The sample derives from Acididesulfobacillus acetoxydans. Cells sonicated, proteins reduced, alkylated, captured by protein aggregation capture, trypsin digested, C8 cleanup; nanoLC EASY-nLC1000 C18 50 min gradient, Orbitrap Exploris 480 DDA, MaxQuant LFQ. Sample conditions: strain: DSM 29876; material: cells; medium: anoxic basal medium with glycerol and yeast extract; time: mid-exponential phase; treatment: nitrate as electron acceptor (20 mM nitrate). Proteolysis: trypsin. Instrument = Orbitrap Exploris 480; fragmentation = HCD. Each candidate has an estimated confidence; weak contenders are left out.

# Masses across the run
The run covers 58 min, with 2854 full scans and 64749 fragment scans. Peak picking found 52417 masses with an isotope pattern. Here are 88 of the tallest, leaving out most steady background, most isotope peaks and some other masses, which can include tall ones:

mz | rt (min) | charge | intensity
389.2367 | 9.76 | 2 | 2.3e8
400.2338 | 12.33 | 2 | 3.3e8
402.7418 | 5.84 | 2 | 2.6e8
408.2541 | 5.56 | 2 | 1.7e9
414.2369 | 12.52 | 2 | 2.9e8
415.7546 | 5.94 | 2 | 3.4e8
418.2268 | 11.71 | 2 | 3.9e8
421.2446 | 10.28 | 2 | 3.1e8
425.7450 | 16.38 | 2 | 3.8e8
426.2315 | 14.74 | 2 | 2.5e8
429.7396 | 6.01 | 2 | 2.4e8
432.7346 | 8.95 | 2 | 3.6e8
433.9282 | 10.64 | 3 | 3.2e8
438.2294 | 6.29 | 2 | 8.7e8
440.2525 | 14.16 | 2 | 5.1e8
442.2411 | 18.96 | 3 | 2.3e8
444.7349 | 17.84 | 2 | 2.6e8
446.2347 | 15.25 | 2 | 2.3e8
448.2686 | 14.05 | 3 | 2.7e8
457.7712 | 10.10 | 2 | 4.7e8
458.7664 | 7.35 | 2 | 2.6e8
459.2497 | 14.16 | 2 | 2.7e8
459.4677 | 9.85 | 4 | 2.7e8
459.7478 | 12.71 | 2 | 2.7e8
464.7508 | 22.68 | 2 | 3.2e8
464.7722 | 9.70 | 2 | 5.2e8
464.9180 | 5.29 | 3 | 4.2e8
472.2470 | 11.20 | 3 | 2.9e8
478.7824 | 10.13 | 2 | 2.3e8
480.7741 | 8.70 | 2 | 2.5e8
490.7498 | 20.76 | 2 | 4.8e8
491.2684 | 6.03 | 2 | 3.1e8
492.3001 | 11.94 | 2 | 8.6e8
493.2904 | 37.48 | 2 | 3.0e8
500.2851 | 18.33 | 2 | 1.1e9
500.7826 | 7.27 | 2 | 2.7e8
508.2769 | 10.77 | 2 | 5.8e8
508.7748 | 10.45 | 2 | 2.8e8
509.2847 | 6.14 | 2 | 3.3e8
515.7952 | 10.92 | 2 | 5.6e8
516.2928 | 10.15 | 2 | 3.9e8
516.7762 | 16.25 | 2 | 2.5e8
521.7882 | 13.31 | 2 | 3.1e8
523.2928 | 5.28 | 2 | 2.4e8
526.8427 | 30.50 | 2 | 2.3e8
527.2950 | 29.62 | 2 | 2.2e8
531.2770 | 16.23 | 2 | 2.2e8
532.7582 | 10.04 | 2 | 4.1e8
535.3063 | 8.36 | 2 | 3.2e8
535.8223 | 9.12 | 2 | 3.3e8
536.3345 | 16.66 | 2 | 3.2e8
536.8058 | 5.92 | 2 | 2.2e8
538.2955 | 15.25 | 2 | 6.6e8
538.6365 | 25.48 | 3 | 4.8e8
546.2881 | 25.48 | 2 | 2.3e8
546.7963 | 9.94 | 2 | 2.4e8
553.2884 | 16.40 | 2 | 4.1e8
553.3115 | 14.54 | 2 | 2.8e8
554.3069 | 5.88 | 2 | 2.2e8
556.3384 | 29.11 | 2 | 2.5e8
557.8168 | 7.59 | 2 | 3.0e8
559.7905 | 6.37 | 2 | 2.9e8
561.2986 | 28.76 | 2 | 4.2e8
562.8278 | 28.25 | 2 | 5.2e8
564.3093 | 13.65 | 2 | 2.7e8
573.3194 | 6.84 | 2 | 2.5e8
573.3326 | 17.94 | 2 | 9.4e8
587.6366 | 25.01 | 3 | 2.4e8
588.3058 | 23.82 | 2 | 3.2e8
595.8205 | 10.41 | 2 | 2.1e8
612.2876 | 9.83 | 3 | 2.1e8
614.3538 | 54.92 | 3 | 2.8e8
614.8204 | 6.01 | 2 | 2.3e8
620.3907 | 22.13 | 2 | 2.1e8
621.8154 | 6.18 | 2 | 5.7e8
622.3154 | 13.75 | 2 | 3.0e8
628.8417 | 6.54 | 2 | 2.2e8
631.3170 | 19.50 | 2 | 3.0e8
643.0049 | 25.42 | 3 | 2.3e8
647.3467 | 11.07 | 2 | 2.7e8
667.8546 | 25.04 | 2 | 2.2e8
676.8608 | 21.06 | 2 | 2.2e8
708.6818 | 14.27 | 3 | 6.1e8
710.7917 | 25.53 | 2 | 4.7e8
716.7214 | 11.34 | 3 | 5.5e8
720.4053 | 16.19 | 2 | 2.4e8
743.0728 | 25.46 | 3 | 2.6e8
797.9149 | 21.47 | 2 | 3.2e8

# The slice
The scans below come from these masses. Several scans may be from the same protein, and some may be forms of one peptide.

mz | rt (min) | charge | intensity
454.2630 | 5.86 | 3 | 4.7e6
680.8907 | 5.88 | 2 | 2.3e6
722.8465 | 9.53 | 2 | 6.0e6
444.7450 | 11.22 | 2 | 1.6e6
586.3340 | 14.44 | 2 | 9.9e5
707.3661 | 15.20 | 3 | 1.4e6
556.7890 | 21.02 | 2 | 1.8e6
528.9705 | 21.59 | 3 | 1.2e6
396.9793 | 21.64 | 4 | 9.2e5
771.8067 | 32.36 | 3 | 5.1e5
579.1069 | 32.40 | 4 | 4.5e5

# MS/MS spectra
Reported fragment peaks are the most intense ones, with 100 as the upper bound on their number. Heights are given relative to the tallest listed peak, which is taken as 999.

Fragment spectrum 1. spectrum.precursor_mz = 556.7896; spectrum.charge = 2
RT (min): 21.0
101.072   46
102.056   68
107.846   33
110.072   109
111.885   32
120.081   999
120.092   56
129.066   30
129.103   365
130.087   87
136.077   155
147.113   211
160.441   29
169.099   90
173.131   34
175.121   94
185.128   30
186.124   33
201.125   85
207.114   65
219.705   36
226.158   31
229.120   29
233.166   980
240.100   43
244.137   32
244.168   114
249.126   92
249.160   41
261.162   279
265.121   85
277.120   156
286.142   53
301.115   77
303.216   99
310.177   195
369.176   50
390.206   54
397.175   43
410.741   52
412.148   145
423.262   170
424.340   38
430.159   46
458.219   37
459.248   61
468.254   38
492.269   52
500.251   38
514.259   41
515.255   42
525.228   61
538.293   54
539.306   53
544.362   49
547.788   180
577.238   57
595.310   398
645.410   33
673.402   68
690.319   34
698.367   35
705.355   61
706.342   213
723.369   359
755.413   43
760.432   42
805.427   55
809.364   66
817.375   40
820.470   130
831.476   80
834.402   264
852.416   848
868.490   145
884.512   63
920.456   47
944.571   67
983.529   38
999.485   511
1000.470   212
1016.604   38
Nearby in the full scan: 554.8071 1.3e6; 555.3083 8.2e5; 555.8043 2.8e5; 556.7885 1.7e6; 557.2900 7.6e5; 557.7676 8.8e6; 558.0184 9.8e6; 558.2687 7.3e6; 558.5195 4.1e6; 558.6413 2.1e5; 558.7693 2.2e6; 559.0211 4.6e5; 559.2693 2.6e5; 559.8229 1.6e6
Identified fragments: 147.113 -> y1; 310.177 -> y2; 423.262 -> y3; 538.293 -> y4; 595.310 -> y5; 723.369 -> y6; 852.416 -> y7; 999.485 -> y8; 500.251 -> y8^2; 261.162 -> b2; 390.206 -> b3; 690.319 -> b6; 129.103 -> y1-H2O; 130.087 -> y1-NH3; 705.355 -> y6-H2O; 706.342 -> y6-NH3; 834.402 -> y7-H2O; 233.166 -> a2; 547.788 -> p-H2O^2; 201.125 -> int DI-CO; 229.120 -> int DI; 249.126 -> int FE-CO; 277.120 -> int FE; 286.142 -> int GDI; 301.115 -> int QGD; 430.159 -> int EQGD; 101.072 -> Imm-Q; 102.056 -> Imm-E; 120.081 -> Imm-F; 136.077 -> Imm-Y
Proposed sequence: LFEQGDIYK
Conf.: 0.99

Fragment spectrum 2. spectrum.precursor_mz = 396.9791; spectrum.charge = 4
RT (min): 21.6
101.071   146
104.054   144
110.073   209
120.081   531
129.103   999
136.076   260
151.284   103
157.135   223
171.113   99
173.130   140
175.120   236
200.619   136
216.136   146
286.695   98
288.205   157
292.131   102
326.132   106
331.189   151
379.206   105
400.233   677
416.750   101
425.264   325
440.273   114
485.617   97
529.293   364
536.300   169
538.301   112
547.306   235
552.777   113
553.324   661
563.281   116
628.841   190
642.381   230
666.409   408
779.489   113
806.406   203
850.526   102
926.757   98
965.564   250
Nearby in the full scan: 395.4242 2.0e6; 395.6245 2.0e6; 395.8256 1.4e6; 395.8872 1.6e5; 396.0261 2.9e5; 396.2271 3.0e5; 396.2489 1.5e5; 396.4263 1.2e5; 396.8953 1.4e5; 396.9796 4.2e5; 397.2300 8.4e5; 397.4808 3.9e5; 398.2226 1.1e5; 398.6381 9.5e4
Identified fragments: 175.120 -> y1; 288.205 -> y2; 425.264 -> y3; 553.324 -> y4; 666.409 -> y5; 779.489 -> y6; 850.526 -> y7; 965.564 -> y8; 547.306 -> y9^2; 628.841 -> y10^2; 806.406 -> b7; 536.300 -> y4-NH3; 538.301 -> y9-H2O^2; 173.130 -> a2; 216.136 -> int SK; 292.131 -> int YQ; 101.071 -> Imm-Q; 110.073 -> Imm-H; 136.076 -> Imm-Y
Proposed sequence: LSKYQDALLQHIR
Conf.: 0.99

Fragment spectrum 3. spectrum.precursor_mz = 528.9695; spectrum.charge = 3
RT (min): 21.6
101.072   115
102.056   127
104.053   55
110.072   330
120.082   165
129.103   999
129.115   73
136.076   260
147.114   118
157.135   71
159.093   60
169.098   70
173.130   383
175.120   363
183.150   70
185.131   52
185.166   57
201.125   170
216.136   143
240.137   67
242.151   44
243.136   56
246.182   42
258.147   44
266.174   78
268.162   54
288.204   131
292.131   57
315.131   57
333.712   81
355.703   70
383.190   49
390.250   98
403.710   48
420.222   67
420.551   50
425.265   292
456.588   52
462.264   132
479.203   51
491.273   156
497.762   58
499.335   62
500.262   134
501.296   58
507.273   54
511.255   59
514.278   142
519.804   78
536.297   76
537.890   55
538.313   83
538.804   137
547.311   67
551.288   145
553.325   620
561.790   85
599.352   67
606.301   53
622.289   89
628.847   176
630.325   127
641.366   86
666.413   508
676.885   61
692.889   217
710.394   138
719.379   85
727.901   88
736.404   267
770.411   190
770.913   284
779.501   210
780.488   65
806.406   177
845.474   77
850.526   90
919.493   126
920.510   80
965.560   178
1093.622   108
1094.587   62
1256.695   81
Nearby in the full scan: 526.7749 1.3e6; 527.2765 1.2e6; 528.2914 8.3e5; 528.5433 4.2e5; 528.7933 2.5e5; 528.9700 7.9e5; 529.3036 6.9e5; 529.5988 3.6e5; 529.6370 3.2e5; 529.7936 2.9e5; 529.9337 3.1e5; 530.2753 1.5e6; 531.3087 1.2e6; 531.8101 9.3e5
The same neutral mass as scan 2, in a different charge state and at about the same time. The peaks in common include scan 2's y3, y4, y5, y6, y7, y8, y9^2 and y10^2.
Identified fragments: 175.120 -> y1; 288.204 -> y2; 425.265 -> y3; 553.325 -> y4; 666.413 -> y5; 333.712 -> y5^2; 779.501 -> y6; 390.250 -> y6^2; 850.526 -> y7; 965.560 -> y8; 1093.622 -> y9; 547.311 -> y9^2; 1256.695 -> y10; 628.847 -> y10^2; 692.889 -> y11^2; 462.264 -> y11^3; 736.404 -> y12^2; 491.273 -> y12^3; 201.125 -> b2; 806.406 -> b7; 403.710 -> b7^2; 919.493 -> b8; 536.297 -> y4-NH3; 538.313 -> y9-H2O^2; 538.804 -> y9-NH3^2; 727.901 -> y12-NH3^2; 173.130 -> a2; 157.135 -> int AL-CO; 185.131 -> int AL; 216.136 -> int SK; 242.151 -> int LQ; 292.131 -> int YQ; 315.131 -> int QDA; 101.072 -> Imm-Q; 110.072 -> Imm-H; 129.115 -> Imm-R; 136.076 -> Imm-Y
Proposed sequence: LSKYQDALLQHIR
Conf.: 0.99

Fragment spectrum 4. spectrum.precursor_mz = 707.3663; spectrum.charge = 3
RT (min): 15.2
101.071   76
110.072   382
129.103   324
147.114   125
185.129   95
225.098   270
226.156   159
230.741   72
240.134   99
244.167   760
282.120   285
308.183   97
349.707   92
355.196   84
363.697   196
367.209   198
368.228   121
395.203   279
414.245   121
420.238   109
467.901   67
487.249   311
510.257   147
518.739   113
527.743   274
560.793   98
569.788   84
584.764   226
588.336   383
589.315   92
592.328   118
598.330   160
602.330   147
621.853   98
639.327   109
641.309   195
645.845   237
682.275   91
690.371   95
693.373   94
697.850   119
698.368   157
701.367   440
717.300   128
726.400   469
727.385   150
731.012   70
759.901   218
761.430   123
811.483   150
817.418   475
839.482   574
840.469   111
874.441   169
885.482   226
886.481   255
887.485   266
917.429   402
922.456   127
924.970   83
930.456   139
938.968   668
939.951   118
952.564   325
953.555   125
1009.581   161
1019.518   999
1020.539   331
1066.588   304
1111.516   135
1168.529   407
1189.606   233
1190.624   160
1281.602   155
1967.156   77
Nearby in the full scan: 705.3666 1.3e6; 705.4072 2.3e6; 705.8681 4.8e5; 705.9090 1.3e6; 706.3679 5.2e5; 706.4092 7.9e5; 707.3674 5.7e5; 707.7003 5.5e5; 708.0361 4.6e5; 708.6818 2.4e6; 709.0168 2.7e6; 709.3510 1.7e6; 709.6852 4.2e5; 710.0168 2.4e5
Identified fragments: 147.114 -> y1; 244.167 -> y2; 487.249 -> y4; 717.300 -> y6; 917.429 -> y8; 527.743 -> y9^2; 1111.516 -> y10; 1168.529 -> y11; 584.764 -> y11^2; 1281.602 -> y12; 641.309 -> y12^2; 697.850 -> y13^2; 598.330 -> b6; 726.400 -> b7; 363.697 -> b7^2; 839.482 -> b8; 420.238 -> b8^2; 952.564 -> b9; 1009.581 -> b10; 1066.588 -> b11; 602.330 -> b12^2; 645.845 -> b13^2; 759.901 -> b15^2; 817.418 -> b16^2; 874.441 -> b17^2; 938.968 -> b18^2; 129.103 -> y1-H2O; 226.156 -> y2-H2O; 355.196 -> y3-H2O; 518.739 -> y9-H2O^2; 510.257 -> b5-NH3; 693.373 -> b14-H2O^2; 930.456 -> b18-NH3^2; 811.483 -> a8; 701.367 -> p-H2O^3; 225.098 -> int HS; 282.120 -> int GHS; 395.203 -> int GHSI; 101.071 -> Imm-Q; 110.072 -> Imm-H
Proposed sequence: IREAGAQLIGGHSIDDNEPK
Conf.: 0.99

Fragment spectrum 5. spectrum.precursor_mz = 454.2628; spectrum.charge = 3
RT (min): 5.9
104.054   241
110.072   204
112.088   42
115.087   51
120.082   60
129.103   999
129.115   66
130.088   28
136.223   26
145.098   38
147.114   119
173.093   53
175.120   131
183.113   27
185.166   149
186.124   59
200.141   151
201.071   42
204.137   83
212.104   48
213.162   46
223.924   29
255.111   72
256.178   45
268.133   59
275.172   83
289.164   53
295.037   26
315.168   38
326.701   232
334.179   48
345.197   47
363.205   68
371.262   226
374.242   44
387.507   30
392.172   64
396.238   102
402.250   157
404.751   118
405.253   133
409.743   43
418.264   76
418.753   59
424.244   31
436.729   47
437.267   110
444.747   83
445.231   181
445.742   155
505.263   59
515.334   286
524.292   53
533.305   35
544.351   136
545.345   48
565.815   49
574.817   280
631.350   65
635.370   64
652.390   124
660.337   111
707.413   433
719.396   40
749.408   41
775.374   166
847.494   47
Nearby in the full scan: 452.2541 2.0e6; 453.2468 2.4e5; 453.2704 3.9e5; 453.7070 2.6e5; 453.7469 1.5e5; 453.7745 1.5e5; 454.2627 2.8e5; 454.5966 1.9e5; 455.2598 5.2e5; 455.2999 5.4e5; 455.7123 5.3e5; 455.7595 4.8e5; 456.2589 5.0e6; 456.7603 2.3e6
Identified fragments: 147.114 -> y1; 719.396 -> y6; 847.494 -> y7; 424.244 -> y7^2; 524.292 -> y9^2; 574.817 -> y10^2; 631.350 -> y11^2; 213.162 -> b2; 129.103 -> y1-H2O; 130.088 -> y1-NH3; 173.093 -> y3-H2O^2; 565.815 -> y10-H2O^2; 185.166 -> a2
Proposed sequence: VLTAEKVEKTDK
Conf.: 0.90

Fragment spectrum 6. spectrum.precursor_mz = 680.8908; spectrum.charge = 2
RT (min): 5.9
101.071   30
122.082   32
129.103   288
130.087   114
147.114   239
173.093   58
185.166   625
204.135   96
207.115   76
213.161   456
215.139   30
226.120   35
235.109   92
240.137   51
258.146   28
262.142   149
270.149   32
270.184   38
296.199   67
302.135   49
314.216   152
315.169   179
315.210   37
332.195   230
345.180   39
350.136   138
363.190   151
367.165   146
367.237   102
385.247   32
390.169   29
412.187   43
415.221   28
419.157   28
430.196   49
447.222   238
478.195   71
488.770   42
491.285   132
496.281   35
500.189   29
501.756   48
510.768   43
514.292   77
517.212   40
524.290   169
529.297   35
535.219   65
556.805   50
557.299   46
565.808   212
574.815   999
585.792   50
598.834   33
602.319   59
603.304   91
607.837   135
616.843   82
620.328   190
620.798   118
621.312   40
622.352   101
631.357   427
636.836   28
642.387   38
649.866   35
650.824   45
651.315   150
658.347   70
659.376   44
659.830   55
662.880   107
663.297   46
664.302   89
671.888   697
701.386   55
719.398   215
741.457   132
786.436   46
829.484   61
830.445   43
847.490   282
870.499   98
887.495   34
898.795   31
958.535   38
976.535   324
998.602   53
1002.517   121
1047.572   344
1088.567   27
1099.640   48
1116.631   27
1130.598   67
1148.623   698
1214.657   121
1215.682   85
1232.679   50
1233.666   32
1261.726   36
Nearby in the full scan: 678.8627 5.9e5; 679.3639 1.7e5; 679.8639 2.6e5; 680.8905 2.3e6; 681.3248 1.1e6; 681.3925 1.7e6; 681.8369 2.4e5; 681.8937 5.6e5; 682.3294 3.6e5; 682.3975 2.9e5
The same neutral mass as scan 5, at another charge and at about the same time. Shared peaks include that scan's b2, y1, y6, y7, y9^2, y10^2 and y11^2.
Identified fragments: 147.114 -> y1; 262.142 -> y2; 363.190 -> y3; 491.285 -> y4; 620.328 -> y5; 719.398 -> y6; 847.490 -> y7; 976.535 -> y8; 488.770 -> y8^2; 1047.572 -> y9; 524.290 -> y9^2; 1148.623 -> y10; 574.815 -> y10^2; 631.357 -> y11^2; 213.161 -> b2; 385.247 -> b4; 514.292 -> b5; 642.387 -> b6; 741.457 -> b7; 870.499 -> b8; 998.602 -> b9; 1099.640 -> b10; 1214.657 -> b11; 607.837 -> b11^2; 129.103 -> y1-H2O; 130.087 -> y1-NH3; 345.180 -> y3-H2O; 602.319 -> y5-H2O; 603.304 -> y5-NH3; 701.386 -> y6-H2O; 829.484 -> y7-H2O; 958.535 -> y8-H2O; 565.808 -> y10-H2O^2; 622.352 -> y11-H2O^2; 296.199 -> b3-H2O; 367.237 -> b4-H2O; 496.281 -> b5-H2O; 598.834 -> b11-H2O^2; 185.166 -> a2; 671.888 -> p-H2O^2; 173.093 -> int TA; 215.139 -> int LT; 240.137 -> int EK-H2O; 258.146 -> int EK; 302.135 -> int TAE; 415.221 -> int LTAE
Proposed sequence: VLTAEKVEKTDK
Conf.: 0.99

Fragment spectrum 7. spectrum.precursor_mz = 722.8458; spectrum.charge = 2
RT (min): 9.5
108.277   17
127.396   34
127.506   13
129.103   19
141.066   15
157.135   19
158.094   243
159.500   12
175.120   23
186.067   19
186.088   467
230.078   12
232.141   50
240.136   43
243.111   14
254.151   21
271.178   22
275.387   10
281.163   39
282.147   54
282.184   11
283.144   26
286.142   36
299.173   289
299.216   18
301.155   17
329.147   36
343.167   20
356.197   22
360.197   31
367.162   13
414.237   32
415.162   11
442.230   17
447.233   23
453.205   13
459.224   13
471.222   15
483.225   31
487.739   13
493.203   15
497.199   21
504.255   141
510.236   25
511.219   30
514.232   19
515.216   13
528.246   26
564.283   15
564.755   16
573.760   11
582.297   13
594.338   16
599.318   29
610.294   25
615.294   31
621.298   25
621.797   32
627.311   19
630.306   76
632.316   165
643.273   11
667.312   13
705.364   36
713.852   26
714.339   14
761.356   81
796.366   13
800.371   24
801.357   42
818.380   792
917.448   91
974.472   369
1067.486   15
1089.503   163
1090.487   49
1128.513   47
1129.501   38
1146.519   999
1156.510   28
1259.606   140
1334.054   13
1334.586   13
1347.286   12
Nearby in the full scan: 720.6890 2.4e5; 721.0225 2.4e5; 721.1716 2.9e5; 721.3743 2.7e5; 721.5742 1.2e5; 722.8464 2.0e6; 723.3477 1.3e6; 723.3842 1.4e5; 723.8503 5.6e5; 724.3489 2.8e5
Identified fragments: 175.120 -> y1; 232.141 -> y2; 360.197 -> y3; 447.233 -> y4; 504.255 -> y5; 632.316 -> y6; 761.356 -> y7; 818.380 -> y8; 917.448 -> y9; 459.224 -> y9^2; 974.472 -> y10; 487.739 -> y10^2; 1089.503 -> y11; 1146.519 -> y12; 573.760 -> y12^2; 1259.606 -> y13; 630.306 -> y13^2; 186.088 -> b2; 299.173 -> b3; 356.197 -> b4; 471.222 -> b5; 528.246 -> b6; 627.311 -> b7; 615.294 -> y6-NH3; 800.371 -> y8-H2O; 801.357 -> y8-NH3; 1128.513 -> y12-H2O; 1129.501 -> y12-NH3; 564.755 -> y12-H2O^2; 621.298 -> y13-H2O^2; 621.797 -> y13-NH3^2; 281.163 -> b3-H2O; 282.147 -> b3-NH3; 510.236 -> b6-H2O; 511.219 -> b6-NH3; 667.312 -> b8-NH3; 1067.486 -> b12-H2O; 158.094 -> a2; 271.178 -> a3; 599.318 -> a7; 714.339 -> p-NH3^2; 230.078 -> int GDG; 286.142 -> int IGD; 329.147 -> int GDGV
Proposed sequence: NAIGDGVGEQGSQGR
Conf.: 0.99

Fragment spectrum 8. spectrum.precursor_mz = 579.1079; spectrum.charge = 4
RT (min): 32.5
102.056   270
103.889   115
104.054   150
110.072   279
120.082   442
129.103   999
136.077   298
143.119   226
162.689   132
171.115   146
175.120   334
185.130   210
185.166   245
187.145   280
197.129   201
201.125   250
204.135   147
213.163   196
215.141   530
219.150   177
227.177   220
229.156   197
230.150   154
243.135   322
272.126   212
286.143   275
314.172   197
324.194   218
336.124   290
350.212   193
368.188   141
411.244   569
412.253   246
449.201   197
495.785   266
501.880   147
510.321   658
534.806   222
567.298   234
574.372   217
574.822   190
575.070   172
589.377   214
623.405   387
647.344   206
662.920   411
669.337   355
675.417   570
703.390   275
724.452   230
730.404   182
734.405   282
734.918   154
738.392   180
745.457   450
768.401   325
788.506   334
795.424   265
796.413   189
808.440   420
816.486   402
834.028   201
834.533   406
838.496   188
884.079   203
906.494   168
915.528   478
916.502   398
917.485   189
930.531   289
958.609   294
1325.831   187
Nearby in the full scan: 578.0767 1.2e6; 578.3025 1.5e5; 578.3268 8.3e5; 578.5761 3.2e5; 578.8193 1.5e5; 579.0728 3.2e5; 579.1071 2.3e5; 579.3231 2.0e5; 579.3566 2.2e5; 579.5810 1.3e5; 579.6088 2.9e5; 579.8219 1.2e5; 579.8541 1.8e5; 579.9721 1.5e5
Identified fragments: 175.120 -> y1; 574.372 -> y5; 675.417 -> y6; 788.506 -> y7; 958.609 -> y9; 662.920 -> y13^2; 834.028 -> y16^2; 589.377 -> y17^3; 272.126 -> b3; 647.344 -> b6; 534.806 -> b10-H2O^2; 129.103 -> a2; 336.124 -> int GDY; 136.077 -> Imm-Y
Proposed sequence: VGDYLVLTKPLGVGIITTGIKR
Conf.: 0.90

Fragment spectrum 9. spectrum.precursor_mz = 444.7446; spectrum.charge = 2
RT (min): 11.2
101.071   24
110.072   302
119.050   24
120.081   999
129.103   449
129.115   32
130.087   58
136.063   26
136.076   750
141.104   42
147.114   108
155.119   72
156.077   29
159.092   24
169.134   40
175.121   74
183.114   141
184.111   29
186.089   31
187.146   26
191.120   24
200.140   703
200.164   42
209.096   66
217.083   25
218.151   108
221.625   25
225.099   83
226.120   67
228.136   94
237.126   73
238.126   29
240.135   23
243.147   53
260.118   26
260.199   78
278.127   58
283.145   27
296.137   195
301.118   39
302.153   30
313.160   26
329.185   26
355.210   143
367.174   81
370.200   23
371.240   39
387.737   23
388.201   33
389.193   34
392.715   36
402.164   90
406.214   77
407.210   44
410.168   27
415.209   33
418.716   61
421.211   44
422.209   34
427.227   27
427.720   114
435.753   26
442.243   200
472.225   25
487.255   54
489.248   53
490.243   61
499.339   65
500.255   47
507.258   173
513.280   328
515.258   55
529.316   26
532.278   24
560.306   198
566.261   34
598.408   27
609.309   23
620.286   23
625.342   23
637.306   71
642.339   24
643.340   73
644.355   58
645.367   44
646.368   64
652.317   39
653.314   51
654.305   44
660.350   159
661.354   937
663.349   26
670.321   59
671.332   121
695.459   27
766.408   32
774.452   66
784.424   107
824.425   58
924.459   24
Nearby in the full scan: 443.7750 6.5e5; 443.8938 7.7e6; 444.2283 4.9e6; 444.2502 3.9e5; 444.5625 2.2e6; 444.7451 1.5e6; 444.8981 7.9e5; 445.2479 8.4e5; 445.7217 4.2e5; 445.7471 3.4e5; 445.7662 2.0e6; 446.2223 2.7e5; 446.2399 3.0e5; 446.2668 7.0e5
Identified fragments: 147.114 -> y1; 260.199 -> y2; 560.306 -> y5; 661.354 -> y6; 228.136 -> b2; 329.185 -> b3; 129.103 -> y1-H2O; 130.087 -> y1-NH3; 643.340 -> y6-H2O; 200.140 -> a2; 301.118 -> int DGQ; 402.164 -> int TDGQ; 101.071 -> Imm-Q
Proposed sequence: NLTDGQLK
Conf.: 0.90
Apparently also in the isolation window: NKYTYFASHAK/3 at m/z 443.89, with 218.151 -> y2; 243.147 -> b2; 355.210 -> y3; 406.214 -> b3; 442.243 -> y4; 507.258 -> b4; 513.280 -> y5; 660.350 -> y6; 670.321 -> b5; 924.459 -> y8

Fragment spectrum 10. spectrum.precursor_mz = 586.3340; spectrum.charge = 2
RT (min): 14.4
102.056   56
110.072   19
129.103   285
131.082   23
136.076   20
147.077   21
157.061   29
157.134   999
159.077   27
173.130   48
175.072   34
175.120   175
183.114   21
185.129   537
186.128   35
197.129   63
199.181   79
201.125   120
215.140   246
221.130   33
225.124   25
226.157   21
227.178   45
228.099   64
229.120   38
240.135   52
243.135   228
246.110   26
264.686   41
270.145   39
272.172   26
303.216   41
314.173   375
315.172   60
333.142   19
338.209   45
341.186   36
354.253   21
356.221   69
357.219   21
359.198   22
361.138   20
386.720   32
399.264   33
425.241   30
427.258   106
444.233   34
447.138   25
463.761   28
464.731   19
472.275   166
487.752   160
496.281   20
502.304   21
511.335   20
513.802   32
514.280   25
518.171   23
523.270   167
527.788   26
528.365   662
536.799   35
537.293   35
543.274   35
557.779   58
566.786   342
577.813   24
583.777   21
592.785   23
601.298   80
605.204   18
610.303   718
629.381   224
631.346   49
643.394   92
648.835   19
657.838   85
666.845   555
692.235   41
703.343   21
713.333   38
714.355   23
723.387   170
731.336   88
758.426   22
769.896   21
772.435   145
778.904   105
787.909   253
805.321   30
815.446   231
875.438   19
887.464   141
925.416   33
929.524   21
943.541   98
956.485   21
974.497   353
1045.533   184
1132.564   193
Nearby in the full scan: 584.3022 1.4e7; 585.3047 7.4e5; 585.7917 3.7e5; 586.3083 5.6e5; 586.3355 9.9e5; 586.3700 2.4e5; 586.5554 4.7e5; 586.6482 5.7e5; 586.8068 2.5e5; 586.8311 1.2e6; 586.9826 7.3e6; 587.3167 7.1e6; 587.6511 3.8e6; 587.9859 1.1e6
Identified fragments: 175.120 -> y1; 272.172 -> y2; 629.381 -> y5; 758.426 -> y6; 815.446 -> y7; 943.541 -> y8; 472.275 -> y8^2; 536.799 -> y9^2; 229.120 -> b2; 357.219 -> b3; 463.761 -> y8-NH3^2; 527.788 -> y9-H2O^2; 201.125 -> a2; 577.813 -> p-NH3^2; 102.056 -> Imm-E
Proposed sequence: VEKGEPLFPR
Conf.: 0.90
Apparently also in the isolation window: AIEILSSASDEDPKKR/3 at m/z 586.98, with 185.129 -> b2; 303.216 -> y2; 314.173 -> b3; 427.258 -> b4; 528.365 -> y4; 643.394 -> y5; 772.435 -> y6; 887.464 -> y7; 974.497 -> y8; 1045.533 -> y9; 1132.564 -> y10

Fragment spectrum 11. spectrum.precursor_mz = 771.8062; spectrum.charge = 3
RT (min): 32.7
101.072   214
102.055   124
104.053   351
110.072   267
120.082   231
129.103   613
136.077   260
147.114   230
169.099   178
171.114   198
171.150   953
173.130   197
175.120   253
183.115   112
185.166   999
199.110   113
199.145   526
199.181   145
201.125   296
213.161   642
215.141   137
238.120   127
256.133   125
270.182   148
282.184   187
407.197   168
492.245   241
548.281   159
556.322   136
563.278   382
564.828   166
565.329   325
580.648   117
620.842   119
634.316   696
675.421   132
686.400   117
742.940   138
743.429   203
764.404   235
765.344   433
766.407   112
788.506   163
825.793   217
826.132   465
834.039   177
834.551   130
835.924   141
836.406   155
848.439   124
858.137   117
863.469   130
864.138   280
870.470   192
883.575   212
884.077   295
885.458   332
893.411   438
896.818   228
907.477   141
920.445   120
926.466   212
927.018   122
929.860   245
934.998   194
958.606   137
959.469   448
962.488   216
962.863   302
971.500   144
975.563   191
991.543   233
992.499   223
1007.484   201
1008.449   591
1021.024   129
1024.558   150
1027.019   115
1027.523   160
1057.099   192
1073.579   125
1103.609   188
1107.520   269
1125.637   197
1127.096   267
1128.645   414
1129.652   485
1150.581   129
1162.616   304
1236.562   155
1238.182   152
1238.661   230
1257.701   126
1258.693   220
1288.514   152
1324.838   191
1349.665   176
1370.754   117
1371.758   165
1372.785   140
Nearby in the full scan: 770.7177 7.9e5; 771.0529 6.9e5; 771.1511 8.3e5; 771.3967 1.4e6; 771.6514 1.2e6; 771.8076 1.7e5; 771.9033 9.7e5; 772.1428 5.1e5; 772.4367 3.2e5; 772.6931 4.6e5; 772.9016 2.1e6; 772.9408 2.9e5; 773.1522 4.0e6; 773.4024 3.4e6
The same neutral mass as scan 8, in a different charge state and at about the same time. Recurring here: scan 8's y1, y6, y7, y9 and y16^2.
Identified fragments: 175.120 -> y1; 675.421 -> y6; 788.506 -> y7; 958.606 -> y9; 1324.838 -> y13; 834.039 -> y16^2; 883.575 -> y17^2; 548.281 -> b5; 129.103 -> a2; 136.077 -> Imm-Y; 884.077 -> y17^2+i
Proposed sequence: VGDYLVLTKPLGVGIITTGIKR
Conf.: 0.90

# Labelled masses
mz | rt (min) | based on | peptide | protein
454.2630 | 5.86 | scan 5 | VLTAEKVEKTDK | metG
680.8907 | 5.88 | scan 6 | VLTAEKVEKTDK | metG
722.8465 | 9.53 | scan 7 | NAIGDGVGEQGSQGR | Dipeptidase 2 (A0A8S0W4K6)
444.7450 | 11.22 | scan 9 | NLTDGQLK | Dipeptidase 2 (A0A8S0W4K6)
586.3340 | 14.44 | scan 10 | VEKGEPLFPR | metG
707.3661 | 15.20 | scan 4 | IREAGAQLIGGHSIDDNEPK | selD
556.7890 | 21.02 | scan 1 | LFEQGDIYK | metG
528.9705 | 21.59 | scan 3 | LSKYQDALLQHIR | metG
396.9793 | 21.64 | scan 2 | LSKYQDALLQHIR | metG
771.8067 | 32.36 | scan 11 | VGDYLVLTKPLGVGIITTGIKR | selD
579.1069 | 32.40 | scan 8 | VGDYLVLTKPLGVGIITTGIKR | selD

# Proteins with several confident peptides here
- Scans 1, 2, 3, 5, 6 and 10: 4 peptides of Methionine--tRNA ligase (metG, A0A8S0WVU4). These scans cover residues 140-148, 194-206, 528-537 and 620-631 of its 709 residues.
- Scans 4, 8 and 11: 2 peptides of Selenide, water dikinase (selD, A0A8S0VYD3). These scans cover residues 88-107 and 129-150 of its 310 residues.
- Scans 7 and 9: 2 peptides of Dipeptidase 2 (DEACI_0363, A0A8S0W4K6). These scans cover residues 138-152 and 208-215 of its 316 residues.